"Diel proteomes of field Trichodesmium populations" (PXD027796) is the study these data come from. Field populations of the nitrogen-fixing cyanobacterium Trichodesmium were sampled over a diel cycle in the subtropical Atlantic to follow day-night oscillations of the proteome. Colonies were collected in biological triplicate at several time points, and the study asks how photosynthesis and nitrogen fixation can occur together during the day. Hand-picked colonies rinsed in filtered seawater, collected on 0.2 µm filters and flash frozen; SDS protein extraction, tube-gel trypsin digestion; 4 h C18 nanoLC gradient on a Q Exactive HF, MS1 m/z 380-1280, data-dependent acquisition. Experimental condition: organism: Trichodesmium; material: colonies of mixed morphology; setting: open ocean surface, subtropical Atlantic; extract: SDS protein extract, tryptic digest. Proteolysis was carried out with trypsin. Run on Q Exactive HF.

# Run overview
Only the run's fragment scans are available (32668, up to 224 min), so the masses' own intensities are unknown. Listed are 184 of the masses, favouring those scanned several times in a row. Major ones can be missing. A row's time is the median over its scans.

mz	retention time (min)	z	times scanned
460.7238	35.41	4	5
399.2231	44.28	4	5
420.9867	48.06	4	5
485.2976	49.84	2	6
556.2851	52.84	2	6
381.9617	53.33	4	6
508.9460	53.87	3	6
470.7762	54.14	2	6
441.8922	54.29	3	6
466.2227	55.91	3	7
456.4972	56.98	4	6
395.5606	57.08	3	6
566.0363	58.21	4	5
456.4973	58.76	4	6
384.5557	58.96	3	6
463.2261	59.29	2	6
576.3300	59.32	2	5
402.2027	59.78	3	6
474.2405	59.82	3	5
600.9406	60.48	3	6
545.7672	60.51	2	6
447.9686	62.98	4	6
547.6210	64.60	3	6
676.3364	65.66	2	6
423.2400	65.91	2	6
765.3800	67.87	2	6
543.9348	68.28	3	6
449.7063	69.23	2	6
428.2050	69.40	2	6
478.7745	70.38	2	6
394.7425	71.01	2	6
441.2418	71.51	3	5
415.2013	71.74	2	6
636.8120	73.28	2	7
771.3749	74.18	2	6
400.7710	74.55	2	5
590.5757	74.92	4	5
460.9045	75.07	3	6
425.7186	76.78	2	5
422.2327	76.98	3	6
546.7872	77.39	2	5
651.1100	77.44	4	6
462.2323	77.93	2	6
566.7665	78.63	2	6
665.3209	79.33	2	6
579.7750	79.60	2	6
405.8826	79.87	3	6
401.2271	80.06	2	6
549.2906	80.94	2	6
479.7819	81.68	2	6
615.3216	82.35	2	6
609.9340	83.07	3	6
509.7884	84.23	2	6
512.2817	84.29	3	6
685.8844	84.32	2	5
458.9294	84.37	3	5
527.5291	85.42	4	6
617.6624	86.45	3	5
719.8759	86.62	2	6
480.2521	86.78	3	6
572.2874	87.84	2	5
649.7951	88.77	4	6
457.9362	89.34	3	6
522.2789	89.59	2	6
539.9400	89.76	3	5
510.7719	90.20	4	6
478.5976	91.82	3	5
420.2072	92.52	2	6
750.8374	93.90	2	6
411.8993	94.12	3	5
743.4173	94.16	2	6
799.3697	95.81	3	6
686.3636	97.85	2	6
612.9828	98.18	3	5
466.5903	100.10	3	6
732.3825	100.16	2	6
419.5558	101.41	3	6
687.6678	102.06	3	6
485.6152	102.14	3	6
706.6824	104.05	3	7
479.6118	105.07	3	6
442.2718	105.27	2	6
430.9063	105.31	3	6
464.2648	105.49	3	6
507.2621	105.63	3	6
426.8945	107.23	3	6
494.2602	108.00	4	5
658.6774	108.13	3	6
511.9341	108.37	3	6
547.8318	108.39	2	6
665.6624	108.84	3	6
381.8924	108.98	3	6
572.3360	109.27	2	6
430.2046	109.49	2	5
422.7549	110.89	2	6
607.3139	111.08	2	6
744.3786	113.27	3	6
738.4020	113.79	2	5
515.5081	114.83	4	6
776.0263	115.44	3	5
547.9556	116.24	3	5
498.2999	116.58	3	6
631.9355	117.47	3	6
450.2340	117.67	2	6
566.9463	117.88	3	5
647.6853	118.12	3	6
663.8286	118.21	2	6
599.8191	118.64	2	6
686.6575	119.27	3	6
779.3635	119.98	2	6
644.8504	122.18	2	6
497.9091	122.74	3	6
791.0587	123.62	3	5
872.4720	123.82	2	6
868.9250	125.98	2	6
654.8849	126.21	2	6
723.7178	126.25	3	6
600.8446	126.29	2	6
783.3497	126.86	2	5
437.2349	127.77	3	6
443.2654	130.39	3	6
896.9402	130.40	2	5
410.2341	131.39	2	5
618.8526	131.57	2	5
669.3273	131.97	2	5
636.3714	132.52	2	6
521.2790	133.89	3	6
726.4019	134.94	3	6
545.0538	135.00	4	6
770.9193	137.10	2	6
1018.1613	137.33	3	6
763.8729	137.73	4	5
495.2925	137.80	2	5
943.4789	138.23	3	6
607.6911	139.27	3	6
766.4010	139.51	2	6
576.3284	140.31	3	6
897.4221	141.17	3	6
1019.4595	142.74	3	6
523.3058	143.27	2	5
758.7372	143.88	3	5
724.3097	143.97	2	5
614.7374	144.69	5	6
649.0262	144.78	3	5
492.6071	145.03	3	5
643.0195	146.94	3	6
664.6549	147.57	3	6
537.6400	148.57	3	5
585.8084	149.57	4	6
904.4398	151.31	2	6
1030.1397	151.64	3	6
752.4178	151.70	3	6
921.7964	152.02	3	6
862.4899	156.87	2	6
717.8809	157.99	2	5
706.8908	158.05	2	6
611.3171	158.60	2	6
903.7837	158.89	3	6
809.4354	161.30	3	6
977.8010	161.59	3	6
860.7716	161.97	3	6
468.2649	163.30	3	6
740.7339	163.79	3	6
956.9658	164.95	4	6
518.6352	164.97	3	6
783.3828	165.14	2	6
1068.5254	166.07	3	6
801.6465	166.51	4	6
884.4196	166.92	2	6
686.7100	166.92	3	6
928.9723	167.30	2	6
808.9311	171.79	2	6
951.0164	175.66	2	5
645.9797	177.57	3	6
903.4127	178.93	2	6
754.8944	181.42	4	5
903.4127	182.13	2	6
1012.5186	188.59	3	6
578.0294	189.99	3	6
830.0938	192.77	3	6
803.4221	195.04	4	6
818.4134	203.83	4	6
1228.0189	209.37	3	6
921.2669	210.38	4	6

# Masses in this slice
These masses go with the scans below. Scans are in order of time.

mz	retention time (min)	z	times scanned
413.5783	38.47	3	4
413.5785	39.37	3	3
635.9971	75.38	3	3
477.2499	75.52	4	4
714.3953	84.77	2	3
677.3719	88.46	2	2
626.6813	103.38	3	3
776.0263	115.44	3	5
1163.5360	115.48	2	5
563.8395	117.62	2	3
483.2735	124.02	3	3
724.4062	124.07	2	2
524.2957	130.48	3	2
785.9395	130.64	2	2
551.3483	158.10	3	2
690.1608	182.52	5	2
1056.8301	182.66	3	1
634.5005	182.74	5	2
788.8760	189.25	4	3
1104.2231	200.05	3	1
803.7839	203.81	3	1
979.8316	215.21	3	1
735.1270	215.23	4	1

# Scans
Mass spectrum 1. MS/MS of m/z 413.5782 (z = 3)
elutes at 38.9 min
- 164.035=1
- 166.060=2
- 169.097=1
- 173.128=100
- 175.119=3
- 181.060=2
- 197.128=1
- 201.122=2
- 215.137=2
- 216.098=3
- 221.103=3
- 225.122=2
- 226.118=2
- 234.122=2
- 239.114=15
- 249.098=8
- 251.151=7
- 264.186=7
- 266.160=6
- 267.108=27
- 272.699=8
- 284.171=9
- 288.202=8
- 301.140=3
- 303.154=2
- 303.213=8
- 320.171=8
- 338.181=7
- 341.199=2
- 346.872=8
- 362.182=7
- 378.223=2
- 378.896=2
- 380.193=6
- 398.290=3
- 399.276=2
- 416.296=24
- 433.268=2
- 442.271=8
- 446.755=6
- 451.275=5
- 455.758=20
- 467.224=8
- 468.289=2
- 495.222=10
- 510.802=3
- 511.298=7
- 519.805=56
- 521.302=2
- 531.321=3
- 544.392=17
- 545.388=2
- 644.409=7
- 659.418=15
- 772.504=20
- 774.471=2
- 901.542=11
Best match: SIHEIDKIRK
Estimated confidence: 0.99
Explained peaks: 303.213: y2, 416.296: y3, 544.392: y4, 272.699: y4²⁺, 659.418: y5, 772.504: y6, 901.542: y7, 451.275: y7²⁺, 519.805: y8²⁺, 346.872: y8³⁺, 201.122: b2, 338.181: b3, 467.224: b4, 264.186: y4-NH3²⁺, 442.271: y7-H2O²⁺, 510.802: y8-H2O²⁺, 320.171: b3-H2O, 173.128: a2, 239.114: internal HE-CO, 249.098: internal HE-H2O, 251.151: internal IH, 267.108: internal HE, 362.182: internal IHE-H2O, 380.193: internal IHE, 495.222: internal HEID

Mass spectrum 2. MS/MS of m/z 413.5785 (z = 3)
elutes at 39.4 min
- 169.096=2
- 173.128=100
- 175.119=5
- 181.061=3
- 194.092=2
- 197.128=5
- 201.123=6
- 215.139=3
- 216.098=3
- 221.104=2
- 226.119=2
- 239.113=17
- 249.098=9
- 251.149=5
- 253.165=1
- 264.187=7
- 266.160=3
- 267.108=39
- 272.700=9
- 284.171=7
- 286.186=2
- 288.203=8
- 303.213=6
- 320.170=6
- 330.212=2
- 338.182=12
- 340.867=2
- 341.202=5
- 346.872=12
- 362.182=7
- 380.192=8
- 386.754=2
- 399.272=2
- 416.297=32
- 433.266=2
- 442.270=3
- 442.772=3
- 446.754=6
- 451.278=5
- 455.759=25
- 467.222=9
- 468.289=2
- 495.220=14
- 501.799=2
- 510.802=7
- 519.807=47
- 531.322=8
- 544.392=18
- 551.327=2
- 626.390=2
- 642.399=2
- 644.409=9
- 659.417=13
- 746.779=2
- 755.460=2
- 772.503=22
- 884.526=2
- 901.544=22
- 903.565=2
Same precursor as scan 1. Shared peaks include scan 1's y4, y4²⁺, y5, y6, y7, y7²⁺, y8²⁺ and y8³⁺.
Best match: SIHEIDKIRK
Estimated confidence: 0.99
Explained peaks: 303.213: y2, 416.297: y3, 544.392: y4, 272.700: y4²⁺, 659.417: y5, 330.212: y5²⁺, 772.503: y6, 386.754: y6²⁺, 901.544: y7, 451.278: y7²⁺, 519.807: y8²⁺, 346.872: y8³⁺, 201.123: b2, 338.182: b3, 467.222: b4, 286.186: y2-NH3, 399.272: y3-NH3, 264.187: y4-NH3²⁺, 884.526: y7-NH3, 442.270: y7-H2O²⁺, 510.802: y8-H2O²⁺, 320.170: b3-H2O, 173.128: a2, 239.113: internal HE-CO, 249.098: internal HE-H2O, 251.149: internal IH, 267.108: internal HE, 362.182: internal IHE-H2O, 380.192: internal IHE, 495.220: internal HEID, 442.772: y7-H2O²⁺ iso1

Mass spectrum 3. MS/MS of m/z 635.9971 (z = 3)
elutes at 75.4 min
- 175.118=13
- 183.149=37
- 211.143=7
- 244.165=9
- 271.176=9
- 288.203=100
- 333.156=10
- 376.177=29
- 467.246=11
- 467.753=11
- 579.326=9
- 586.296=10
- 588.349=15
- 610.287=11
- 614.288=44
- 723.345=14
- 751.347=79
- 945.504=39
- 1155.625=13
Best match: RQEAEHPIEEVGKDLR
Estimated confidence: 0.90
Explained peaks: 175.118: y1, 288.203: y2, 588.349: y5, 945.504: y8, 1155.625: y10, 614.288: b5, 751.347: b6, 376.177: b6²⁺, 610.287: b10²⁺, 271.176: y2-NH3, 586.296: a5, 183.149: internal PI-CO, 211.143: internal PI

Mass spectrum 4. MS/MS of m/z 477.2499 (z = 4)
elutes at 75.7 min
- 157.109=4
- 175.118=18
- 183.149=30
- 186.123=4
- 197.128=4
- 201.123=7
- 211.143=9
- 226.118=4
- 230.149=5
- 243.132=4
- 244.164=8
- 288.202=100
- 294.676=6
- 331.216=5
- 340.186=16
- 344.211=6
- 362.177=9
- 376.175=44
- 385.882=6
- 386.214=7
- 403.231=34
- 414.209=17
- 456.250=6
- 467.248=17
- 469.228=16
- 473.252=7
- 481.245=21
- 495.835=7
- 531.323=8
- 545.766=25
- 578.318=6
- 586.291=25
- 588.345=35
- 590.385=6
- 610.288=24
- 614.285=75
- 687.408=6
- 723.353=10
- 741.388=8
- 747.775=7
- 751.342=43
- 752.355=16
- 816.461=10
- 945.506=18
The same neutral mass as scan 3, at another charge and at about the same time. Shared peaks include that scan's b5, b6, b6²⁺, b10²⁺, y1, y2, y5 and y8.
Best match: RQEAEHPIEEVGKDLR
Estimated confidence: 0.99
Explained peaks: 175.118: y1, 288.202: y2, 403.231: y3, 531.323: y4, 588.345: y5, 294.676: y5²⁺, 687.408: y6, 344.211: y6²⁺, 816.461: y7, 945.506: y8, 473.252: y8²⁺, 578.318: y10²⁺, 385.882: y10³⁺, 414.209: b3, 614.285: b5, 751.342: b6, 376.175: b6²⁺, 481.245: b8²⁺, 545.766: b9²⁺, 610.288: b10²⁺, 157.109: y1-H2O, 386.214: a3, 586.291: a5, 723.353: a6, 183.149: internal PI-CO, 186.123: internal GK, 211.143: internal PI, 243.132: internal IE, 340.186: internal PIE, 469.228: internal PIEE

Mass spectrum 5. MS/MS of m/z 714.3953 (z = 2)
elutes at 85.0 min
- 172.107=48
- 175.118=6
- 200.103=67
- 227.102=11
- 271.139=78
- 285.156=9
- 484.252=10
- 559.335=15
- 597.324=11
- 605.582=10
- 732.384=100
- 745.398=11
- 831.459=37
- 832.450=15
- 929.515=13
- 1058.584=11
Best match: (cam)-AAAVNIVPTSTGAAK
Estimated confidence: 0.40
Explained peaks: 732.384: y8, 831.459: y9, 1058.584: y11, 200.103: b2, 271.139: b3, 484.252: b5, 597.324: b6, 172.107: a2, 285.156: internal AVN

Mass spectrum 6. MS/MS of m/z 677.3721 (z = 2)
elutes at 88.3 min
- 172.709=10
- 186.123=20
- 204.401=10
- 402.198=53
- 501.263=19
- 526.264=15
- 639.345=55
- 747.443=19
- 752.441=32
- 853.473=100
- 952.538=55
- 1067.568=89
Best match: TGKDVTILTYSR
Estimated confidence: 0.99
Explained peaks: 526.264: y4, 639.345: y5, 752.441: y6, 853.473: y7, 952.538: y8, 1067.568: y9, 402.198: b4, 501.263: b5, 186.123: internal GK

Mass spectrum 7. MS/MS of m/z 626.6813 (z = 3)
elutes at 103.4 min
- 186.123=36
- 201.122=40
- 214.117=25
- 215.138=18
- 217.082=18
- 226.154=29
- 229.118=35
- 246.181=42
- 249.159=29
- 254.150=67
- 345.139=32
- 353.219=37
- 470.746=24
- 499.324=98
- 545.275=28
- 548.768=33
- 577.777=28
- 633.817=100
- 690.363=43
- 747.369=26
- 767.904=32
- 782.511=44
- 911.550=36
Best match: NVIREM(ox)AHEGLLPGVVK
Estimated confidence: 0.90
Explained peaks: 246.181: y2, 499.324: y5, 782.511: y8, 911.550: y9, 214.117: b2, 548.768: b9²⁺, 633.817: b11²⁺, 690.363: b12²⁺, 767.904: y14-NH3²⁺, 186.123: a2, 254.150: internal PGV, 353.219: internal PGVV

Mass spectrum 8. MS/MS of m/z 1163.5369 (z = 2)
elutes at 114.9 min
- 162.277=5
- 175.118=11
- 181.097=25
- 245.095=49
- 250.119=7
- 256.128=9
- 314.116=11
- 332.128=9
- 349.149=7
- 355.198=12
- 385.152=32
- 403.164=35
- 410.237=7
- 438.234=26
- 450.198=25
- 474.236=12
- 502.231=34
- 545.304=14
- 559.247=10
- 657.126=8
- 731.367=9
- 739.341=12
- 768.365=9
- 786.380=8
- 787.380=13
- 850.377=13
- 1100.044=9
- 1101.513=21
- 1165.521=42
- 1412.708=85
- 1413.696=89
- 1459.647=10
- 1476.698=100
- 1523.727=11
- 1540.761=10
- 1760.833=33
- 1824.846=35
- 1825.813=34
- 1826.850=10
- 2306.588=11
Best match: M(ox)PSAVGYQPTLGTEM(ox)GELQER
Estimated confidence: 0.99
Explained peaks: 175.118: y1, 545.304: y4, 731.367: y6, 1165.521: y10, 1476.698: y13, 1824.846: y16, 245.095: b2, 332.128: b3, 403.164: b4, 502.231: b5, 559.247: b6, 850.377: b8, 1101.513: y10-CH4SO, 1412.708: y13-CH4SO, 1540.761: y14-CH4SO, 1760.833: y16-CH4SO, 181.097: b2-CH4SO, 314.116: b3-H2O, 385.152: b4-H2O, 438.234: b5-CH4SO, 786.380: b8-CH4SO, 474.236: a5, 256.128: internal PSA, 349.149: internal GYQ, 355.198: internal PSAV

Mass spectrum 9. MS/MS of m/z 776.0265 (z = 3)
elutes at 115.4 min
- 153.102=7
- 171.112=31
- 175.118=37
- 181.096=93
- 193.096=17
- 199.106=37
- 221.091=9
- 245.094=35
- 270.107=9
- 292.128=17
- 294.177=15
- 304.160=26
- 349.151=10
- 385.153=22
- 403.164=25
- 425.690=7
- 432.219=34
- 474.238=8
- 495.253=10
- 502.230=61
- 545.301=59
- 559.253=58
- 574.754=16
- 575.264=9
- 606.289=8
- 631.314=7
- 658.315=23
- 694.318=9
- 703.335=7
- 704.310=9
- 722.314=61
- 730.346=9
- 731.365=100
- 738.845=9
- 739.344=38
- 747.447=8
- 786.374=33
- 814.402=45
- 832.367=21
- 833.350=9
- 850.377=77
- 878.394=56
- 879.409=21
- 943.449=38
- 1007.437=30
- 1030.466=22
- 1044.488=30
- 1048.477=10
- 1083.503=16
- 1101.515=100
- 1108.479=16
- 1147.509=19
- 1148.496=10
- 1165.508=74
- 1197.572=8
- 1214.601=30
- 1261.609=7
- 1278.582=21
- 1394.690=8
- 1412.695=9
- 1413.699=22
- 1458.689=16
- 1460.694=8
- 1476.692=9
The same neutral mass as scan 8, at another charge and at about the same time. Recurring here: that scan's b5, b6, b8, y1, y4, y6, y10 and y13.
Best match: M(ox)PSAVGYQPTLGTEM(ox)GELQER
Estimated confidence: 0.99
Explained peaks: 175.118: y1, 304.160: y2, 432.219: y3, 545.301: y4, 731.365: y6, 878.394: y7, 1007.437: y8, 1108.479: y9, 1165.508: y10, 1278.582: y11, 1476.692: y13, 738.845: y13²⁺, 245.094: b2, 403.164: b4, 502.230: b5, 559.253: b6, 722.314: b7, 850.377: b8, 1048.477: b10, 814.402: y7-CH4SO, 943.449: y8-CH4SO, 1044.488: y9-CH4SO, 1101.515: y10-CH4SO, 1147.509: y10-H2O, 1148.496: y10-NH3, 1214.601: y11-CH4SO, 1412.695: y13-CH4SO, 1458.689: y13-H2O, 730.346: y13-NH3²⁺, 181.096: b2-CH4SO, 385.153: b4-H2O, 495.253: b6-CH4SO, 658.315: b7-CH4SO, 704.310: b7-H2O, 786.374: b8-CH4SO, 832.367: b8-H2O, 833.350: b8-NH3, 1030.466: b10-H2O, 474.238: a5, 694.318: a7, 171.112: internal AV, 193.096: internal GY-CO, 199.106: internal PT, 221.091: internal GY, 292.128: internal YQ, 349.151: internal GYQ

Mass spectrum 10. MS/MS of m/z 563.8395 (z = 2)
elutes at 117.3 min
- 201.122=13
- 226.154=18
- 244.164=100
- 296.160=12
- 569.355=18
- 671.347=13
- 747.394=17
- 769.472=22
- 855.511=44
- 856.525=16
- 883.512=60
Best match: R(me)WVLLSNPK
Estimated confidence: 0.35
Explained peaks: 244.164: y2, 569.355: b4, 769.472: b6, 883.512: b7, 226.154: y2-H2O, 201.122: internal LS

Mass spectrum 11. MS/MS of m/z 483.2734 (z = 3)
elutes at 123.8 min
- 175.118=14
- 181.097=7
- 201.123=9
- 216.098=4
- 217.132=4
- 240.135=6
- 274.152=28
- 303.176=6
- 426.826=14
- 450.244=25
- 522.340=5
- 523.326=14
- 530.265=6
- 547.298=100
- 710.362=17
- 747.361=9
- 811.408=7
Best match: QKVALPTYPFQR
Estimated confidence: 0.99
Explained peaks: 175.118: y1, 303.176: y2, 450.244: y3, 547.298: y4, 274.152: y4²⁺, 710.362: y5, 811.408: y6, 530.265: y4-NH3, 240.135: b2-NH3, 522.340: b5-H2O, 523.326: b5-NH3

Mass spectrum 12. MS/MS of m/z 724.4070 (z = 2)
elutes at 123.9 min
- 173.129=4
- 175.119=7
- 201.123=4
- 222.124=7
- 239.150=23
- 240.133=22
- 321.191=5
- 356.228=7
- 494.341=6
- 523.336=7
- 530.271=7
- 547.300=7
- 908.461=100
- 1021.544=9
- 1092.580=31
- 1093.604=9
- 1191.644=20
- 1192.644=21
Best match: QKVALPTYPFQR
Estimated confidence: 0.99
Explained peaks: 175.119: y1, 547.300: y4, 908.461: y7, 1021.544: y8, 1092.580: y9, 1191.644: y10, 356.228: b3, 530.271: y4-NH3, 239.150: b2-H2O, 240.133: b2-NH3, 1192.644: y10 iso1

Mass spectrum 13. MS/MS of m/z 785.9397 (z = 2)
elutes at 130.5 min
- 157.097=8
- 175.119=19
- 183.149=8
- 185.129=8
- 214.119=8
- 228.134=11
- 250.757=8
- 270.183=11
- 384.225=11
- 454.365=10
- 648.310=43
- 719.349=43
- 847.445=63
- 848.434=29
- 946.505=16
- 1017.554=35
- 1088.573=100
Best match: GVLNVAAVKAPGFGDR
Estimated confidence: 0.99
Explained peaks: 175.119: y1, 648.310: y6, 719.349: y7, 847.445: y8, 946.505: y9, 1017.554: y10, 157.097: b2, 270.183: b3, 384.225: b4, 214.119: internal NV, 228.134: internal LN

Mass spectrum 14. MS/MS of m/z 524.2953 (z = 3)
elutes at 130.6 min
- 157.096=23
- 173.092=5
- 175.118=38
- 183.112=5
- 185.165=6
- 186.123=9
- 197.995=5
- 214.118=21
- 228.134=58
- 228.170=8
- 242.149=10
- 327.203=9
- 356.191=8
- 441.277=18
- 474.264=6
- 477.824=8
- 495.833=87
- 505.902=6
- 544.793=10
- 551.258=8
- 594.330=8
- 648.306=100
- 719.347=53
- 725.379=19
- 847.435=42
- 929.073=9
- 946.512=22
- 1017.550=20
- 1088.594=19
Same neutral mass as scan 13, in a different charge state and at about the same time. Shared peaks include scan 13's b2, y1, y6, y7, y8, y9 and y10.
Best match: GVLNVAAVKAPGFGDR
Estimated confidence: 0.99
Explained peaks: 175.118: y1, 551.258: y5, 648.306: y6, 719.347: y7, 847.435: y8, 946.512: y9, 1017.550: y10, 1088.594: y11, 544.793: y11²⁺, 594.330: y12²⁺, 157.096: b2, 186.123: internal NV-CO, 214.118: internal NV, 228.134: internal LN, 228.170: internal VK, 242.149: internal VAA, 327.203: internal VLN, 356.191: internal NVAA

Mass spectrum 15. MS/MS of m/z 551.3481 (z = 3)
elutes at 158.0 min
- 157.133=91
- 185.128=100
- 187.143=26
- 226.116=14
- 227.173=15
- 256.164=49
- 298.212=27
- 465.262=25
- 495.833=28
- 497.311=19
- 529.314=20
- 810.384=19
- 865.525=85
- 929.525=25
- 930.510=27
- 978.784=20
Best match: ALAILIKPAGM(ox)GLLVR
Estimated confidence: 0.90
Explained peaks: 929.525: y9, 465.262: y9²⁺, 529.314: y10²⁺, 185.128: b2, 256.164: b3, 865.525: y9-CH4SO, 497.311: y10-CH4SO²⁺, 157.133: a2, 298.212: internal LAI

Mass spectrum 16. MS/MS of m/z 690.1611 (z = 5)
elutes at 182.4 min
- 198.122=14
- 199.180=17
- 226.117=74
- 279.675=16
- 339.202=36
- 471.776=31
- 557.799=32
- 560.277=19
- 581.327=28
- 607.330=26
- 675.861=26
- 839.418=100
Best match: AAPQLLEPIM(ox)KVDVFTPDDHVGDVIGDLNRR
Estimated confidence: 0.60
Explained peaks: 279.675: y4²⁺, 471.776: y8²⁺, 557.799: y10²⁺, 607.330: y11²⁺, 675.861: y12²⁺, 839.418: y15²⁺, 198.122: internal PQ-CO, 226.117: internal PQ, 339.202: internal PQL, 581.327: internal PQLLE

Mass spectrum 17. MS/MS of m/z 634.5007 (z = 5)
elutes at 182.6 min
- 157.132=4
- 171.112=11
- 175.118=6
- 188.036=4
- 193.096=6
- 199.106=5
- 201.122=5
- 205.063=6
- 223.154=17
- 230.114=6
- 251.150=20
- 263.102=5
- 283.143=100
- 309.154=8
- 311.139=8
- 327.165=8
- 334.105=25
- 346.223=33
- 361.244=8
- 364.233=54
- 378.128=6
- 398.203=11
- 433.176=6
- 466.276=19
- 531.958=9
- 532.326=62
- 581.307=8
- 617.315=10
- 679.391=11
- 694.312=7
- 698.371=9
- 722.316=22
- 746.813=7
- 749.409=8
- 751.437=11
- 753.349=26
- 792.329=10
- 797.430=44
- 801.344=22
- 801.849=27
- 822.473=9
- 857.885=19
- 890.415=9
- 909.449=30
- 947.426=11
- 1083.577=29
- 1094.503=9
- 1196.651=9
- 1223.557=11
Best match: HIIPAFDDLGM(ox)EVIGTGYEFGHGDDYKR
Estimated confidence: 0.99
Explained peaks: 175.118: y1, 466.276: y3, 581.307: y4, 753.349: y6, 890.415: y7, 947.426: y8, 1094.503: y9, 1223.557: y10, 722.316: y12²⁺, 801.344: y14²⁺, 857.885: y15²⁺, 251.150: b2, 364.233: b3, 532.326: b5, 679.391: b6, 909.449: b8, 346.223: b3-H2O, 223.154: a2, 171.112: internal LG, 205.063: internal GM(ox), 263.102: internal FD, 334.105: internal GM(ox)E, 378.128: internal FDD, 433.176: internal DLGM(ox), 801.849: y14²⁺ iso1

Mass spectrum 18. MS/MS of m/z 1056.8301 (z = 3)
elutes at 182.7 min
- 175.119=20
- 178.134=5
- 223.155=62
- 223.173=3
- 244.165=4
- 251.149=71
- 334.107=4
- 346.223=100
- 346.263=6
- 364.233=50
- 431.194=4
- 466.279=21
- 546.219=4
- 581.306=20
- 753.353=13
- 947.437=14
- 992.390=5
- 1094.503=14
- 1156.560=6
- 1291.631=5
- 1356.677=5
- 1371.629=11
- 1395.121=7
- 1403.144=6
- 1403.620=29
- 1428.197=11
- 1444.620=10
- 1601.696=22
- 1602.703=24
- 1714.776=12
The same neutral mass as scan 17, at another charge and at about the same time. Shared peaks include that scan's b2, b3, y1, y3, y4, y6, y8 and y9.
Best match: HIIPAFDDLGM(ox)EVIGTGYEFGHGDDYKR
Estimated confidence: 0.90
Explained peaks: 175.119: y1, 466.279: y3, 581.306: y4, 753.353: y6, 947.437: y8, 1094.503: y9, 1601.696: y14, 1714.776: y15, 1403.144: y25²⁺, 251.149: b2, 364.233: b3, 346.223: b3-H2O, 1291.631: b12-CH4SO, 223.155: a2, 334.107: internal GM(ox)E, 431.194: internal PAFD, 546.219: internal PAFDD, 1602.703: y14 iso1

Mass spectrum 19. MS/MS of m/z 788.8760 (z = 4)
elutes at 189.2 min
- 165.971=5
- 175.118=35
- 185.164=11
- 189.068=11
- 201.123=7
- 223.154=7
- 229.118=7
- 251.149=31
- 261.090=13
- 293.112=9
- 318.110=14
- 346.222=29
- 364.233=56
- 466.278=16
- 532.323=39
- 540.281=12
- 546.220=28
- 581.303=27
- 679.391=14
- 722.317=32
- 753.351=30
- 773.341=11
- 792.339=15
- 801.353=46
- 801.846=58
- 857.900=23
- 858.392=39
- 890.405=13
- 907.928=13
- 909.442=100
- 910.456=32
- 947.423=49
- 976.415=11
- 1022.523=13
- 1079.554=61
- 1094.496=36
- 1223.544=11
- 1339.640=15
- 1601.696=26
Relative to scan 17, this peptide measures about 15.99 Da lighter. Shared peaks include that scan's y6, y7, y8, y9, y10, y12²⁺, y14²⁺ and y15²⁺.
Best match: HIIPAFDDLGMEVIGTGYEFGHGDDYKR
Estimated confidence: 0.99
Explained peaks: 175.118: y1, 466.278: y3, 581.303: y4, 753.351: y6, 890.405: y7, 947.423: y8, 1094.496: y9, 1223.544: y10, 722.317: y12²⁺, 1601.696: y14, 801.353: y14²⁺, 857.900: y15²⁺, 251.149: b2, 364.233: b3, 532.323: b5, 679.391: b6, 909.442: b8, 1022.523: b9, 1079.554: b10, 540.281: b10²⁺, 1339.640: b12, 792.339: y14-H2O²⁺, 346.222: b3-H2O, 223.154: a2, 189.068: internal GM, 201.123: internal DL-CO, 229.118: internal DL, 261.090: internal ME, 293.112: internal YE, 318.110: internal GME, 546.220: internal PAFDD

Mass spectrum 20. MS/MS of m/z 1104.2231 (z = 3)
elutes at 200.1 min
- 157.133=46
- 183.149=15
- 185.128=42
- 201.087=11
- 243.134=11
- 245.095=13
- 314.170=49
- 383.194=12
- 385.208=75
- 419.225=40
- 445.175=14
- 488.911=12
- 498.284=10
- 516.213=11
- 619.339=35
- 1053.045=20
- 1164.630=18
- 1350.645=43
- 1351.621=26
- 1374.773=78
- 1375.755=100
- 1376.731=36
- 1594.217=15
Best match: AIEAIMDGFRVM(ox)PM(ox)AEAAPLGDLFITVTGNK
Estimated confidence: 0.45
Alternatives: AIEAIM(ox)DGFRVMPM(ox)AEAAPLGDLFITVTGNK (0.40)
Explained peaks, assuming the first: 419.225: y4, 619.339: y6, 1164.630: y11, 1374.773: y13, 185.128: b2, 314.170: b3, 385.208: b4, 498.284: b5, 1350.645: b12, 157.133: a2, 201.087: internal EA, 243.134: internal IE, 245.095: internal M(ox)P, 383.194: internal PLGD, 445.175: internal PM(ox)AE, 516.213: internal PM(ox)AEA

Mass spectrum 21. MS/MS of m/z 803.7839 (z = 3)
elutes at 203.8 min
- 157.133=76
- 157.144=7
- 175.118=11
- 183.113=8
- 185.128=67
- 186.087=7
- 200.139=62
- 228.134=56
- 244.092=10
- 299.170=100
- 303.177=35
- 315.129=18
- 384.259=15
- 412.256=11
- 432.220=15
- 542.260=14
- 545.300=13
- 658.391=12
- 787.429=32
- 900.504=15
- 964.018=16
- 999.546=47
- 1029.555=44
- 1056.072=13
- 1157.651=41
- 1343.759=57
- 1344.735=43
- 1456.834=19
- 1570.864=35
Best match: ALNIANEINLSVKELELLEQR
Estimated confidence: 0.99
Explained peaks: 175.118: y1, 303.177: y2, 432.220: y3, 545.300: y4, 658.391: y5, 787.429: y6, 900.504: y7, 1029.555: y8, 1157.651: y9, 1343.759: y11, 1456.834: y12, 1570.864: y13, 964.018: y16²⁺, 999.546: y17²⁺, 1056.072: y18²⁺, 185.128: b2, 299.170: b3, 412.256: b4, 157.133: a2, 384.259: a4, 186.087: internal AN, 200.139: internal LN-CO, 228.134: internal LN, 244.092: internal NE, 315.129: internal ANE

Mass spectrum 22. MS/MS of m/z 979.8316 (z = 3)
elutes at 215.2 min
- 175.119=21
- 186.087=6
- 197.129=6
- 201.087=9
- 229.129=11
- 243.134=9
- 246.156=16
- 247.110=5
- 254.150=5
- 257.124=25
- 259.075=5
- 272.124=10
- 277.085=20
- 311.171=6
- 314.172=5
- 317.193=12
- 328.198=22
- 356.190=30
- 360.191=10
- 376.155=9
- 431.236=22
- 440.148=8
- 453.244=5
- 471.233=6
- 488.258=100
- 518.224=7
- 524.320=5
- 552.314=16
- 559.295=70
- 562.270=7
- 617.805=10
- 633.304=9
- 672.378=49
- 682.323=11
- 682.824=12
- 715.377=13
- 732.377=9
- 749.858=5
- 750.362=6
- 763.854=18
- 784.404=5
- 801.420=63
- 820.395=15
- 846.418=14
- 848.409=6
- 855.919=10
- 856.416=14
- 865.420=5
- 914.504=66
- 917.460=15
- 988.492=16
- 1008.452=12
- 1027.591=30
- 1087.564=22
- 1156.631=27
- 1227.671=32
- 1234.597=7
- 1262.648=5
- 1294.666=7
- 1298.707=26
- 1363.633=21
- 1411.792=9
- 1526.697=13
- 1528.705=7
Best match: VGAGAPVYMAAVM(ox)EYLAAEILELAGNAAR
Estimated confidence: 0.99
Explained peaks: 175.119: y1, 246.156: y2, 317.193: y3, 431.236: y4, 488.258: y5, 559.295: y6, 672.378: y7, 801.420: y8, 914.504: y9, 1027.591: y10, 1156.631: y11, 1227.671: y12, 1298.707: y13, 1411.792: y14, 356.190: b5, 453.244: b6, 552.314: b7, 715.377: b8, 846.418: b9, 917.460: b10, 988.492: b11, 1087.564: b12, 1234.597: b13, 1363.633: b14, 1526.697: b15, 229.129: y2-NH3, 471.233: y5-NH3, 328.198: a5, 524.320: a7, 186.087: internal NA, 197.129: internal PV, 201.087: internal AE, 243.134: internal EI, 247.110: internal VM(ox), 257.124: internal NAA, 259.075: internal M(ox)E-H2O, 272.124: internal AAE, 277.085: internal M(ox)E, 314.172: internal AEI, 360.191: internal PVY, 376.155: internal VM(ox)E, 440.148: internal M(ox)EY, 562.270: internal PVYMA, 633.304: internal PVYMAA

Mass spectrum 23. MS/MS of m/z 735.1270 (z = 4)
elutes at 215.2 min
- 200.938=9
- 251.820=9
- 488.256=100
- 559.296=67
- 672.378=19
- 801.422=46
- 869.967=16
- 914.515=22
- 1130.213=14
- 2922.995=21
Best match: VGAGAPVYMAAVM(ox)EYLAAEILELAGNAAR
Estimated confidence: 0.30
Alternatives: VGAGAPVYM(ox)AAVMEYLAAEILELAGNAAR (0.30)
Explained peaks, assuming the first: 488.256: y5, 559.296: y6, 672.378: y7, 801.422: y8, 914.515: y9

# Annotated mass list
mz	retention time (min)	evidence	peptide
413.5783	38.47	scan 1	SIHEIDKIRK
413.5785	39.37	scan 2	SIHEIDKIRK
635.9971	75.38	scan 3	RQEAEHPIEEVGKDLR
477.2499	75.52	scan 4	RQEAEHPIEEVGKDLR
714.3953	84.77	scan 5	(cam)-AAAVNIVPTSTGAAK (only a guess)
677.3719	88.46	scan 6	TGKDVTILTYSR
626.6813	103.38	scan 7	NVIREM(ox)AHEGLLPGVVK
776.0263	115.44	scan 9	M(ox)PSAVGYQPTLGTEM(ox)GELQER
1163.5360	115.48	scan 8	M(ox)PSAVGYQPTLGTEM(ox)GELQER
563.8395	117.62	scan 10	R(me)WVLLSNPK (only a guess)
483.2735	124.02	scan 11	QKVALPTYPFQR
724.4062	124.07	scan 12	QKVALPTYPFQR
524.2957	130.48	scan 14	GVLNVAAVKAPGFGDR
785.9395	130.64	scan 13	GVLNVAAVKAPGFGDR
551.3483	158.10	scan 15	ALAILIKPAGM(ox)GLLVR
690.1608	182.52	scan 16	AAPQLLEPIM(ox)KVDVFTPDDHVGDVIGDLNRR (uncertain)
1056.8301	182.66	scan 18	HIIPAFDDLGM(ox)EVIGTGYEFGHGDDYKR
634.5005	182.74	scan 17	HIIPAFDDLGM(ox)EVIGTGYEFGHGDDYKR
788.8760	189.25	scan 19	HIIPAFDDLGMEVIGTGYEFGHGDDYKR
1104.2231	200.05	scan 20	AIEAIMDGFRVM(ox)PM(ox)AEAAPLGDLFITVTGNK (site uncertain)
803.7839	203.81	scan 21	ALNIANEINLSVKELELLEQR
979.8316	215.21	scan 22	VGAGAPVYMAAVM(ox)EYLAAEILELAGNAAR
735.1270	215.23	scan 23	VGAGAPVYMAAVM(ox)EYLAAEILELAGNAAR (only a guess)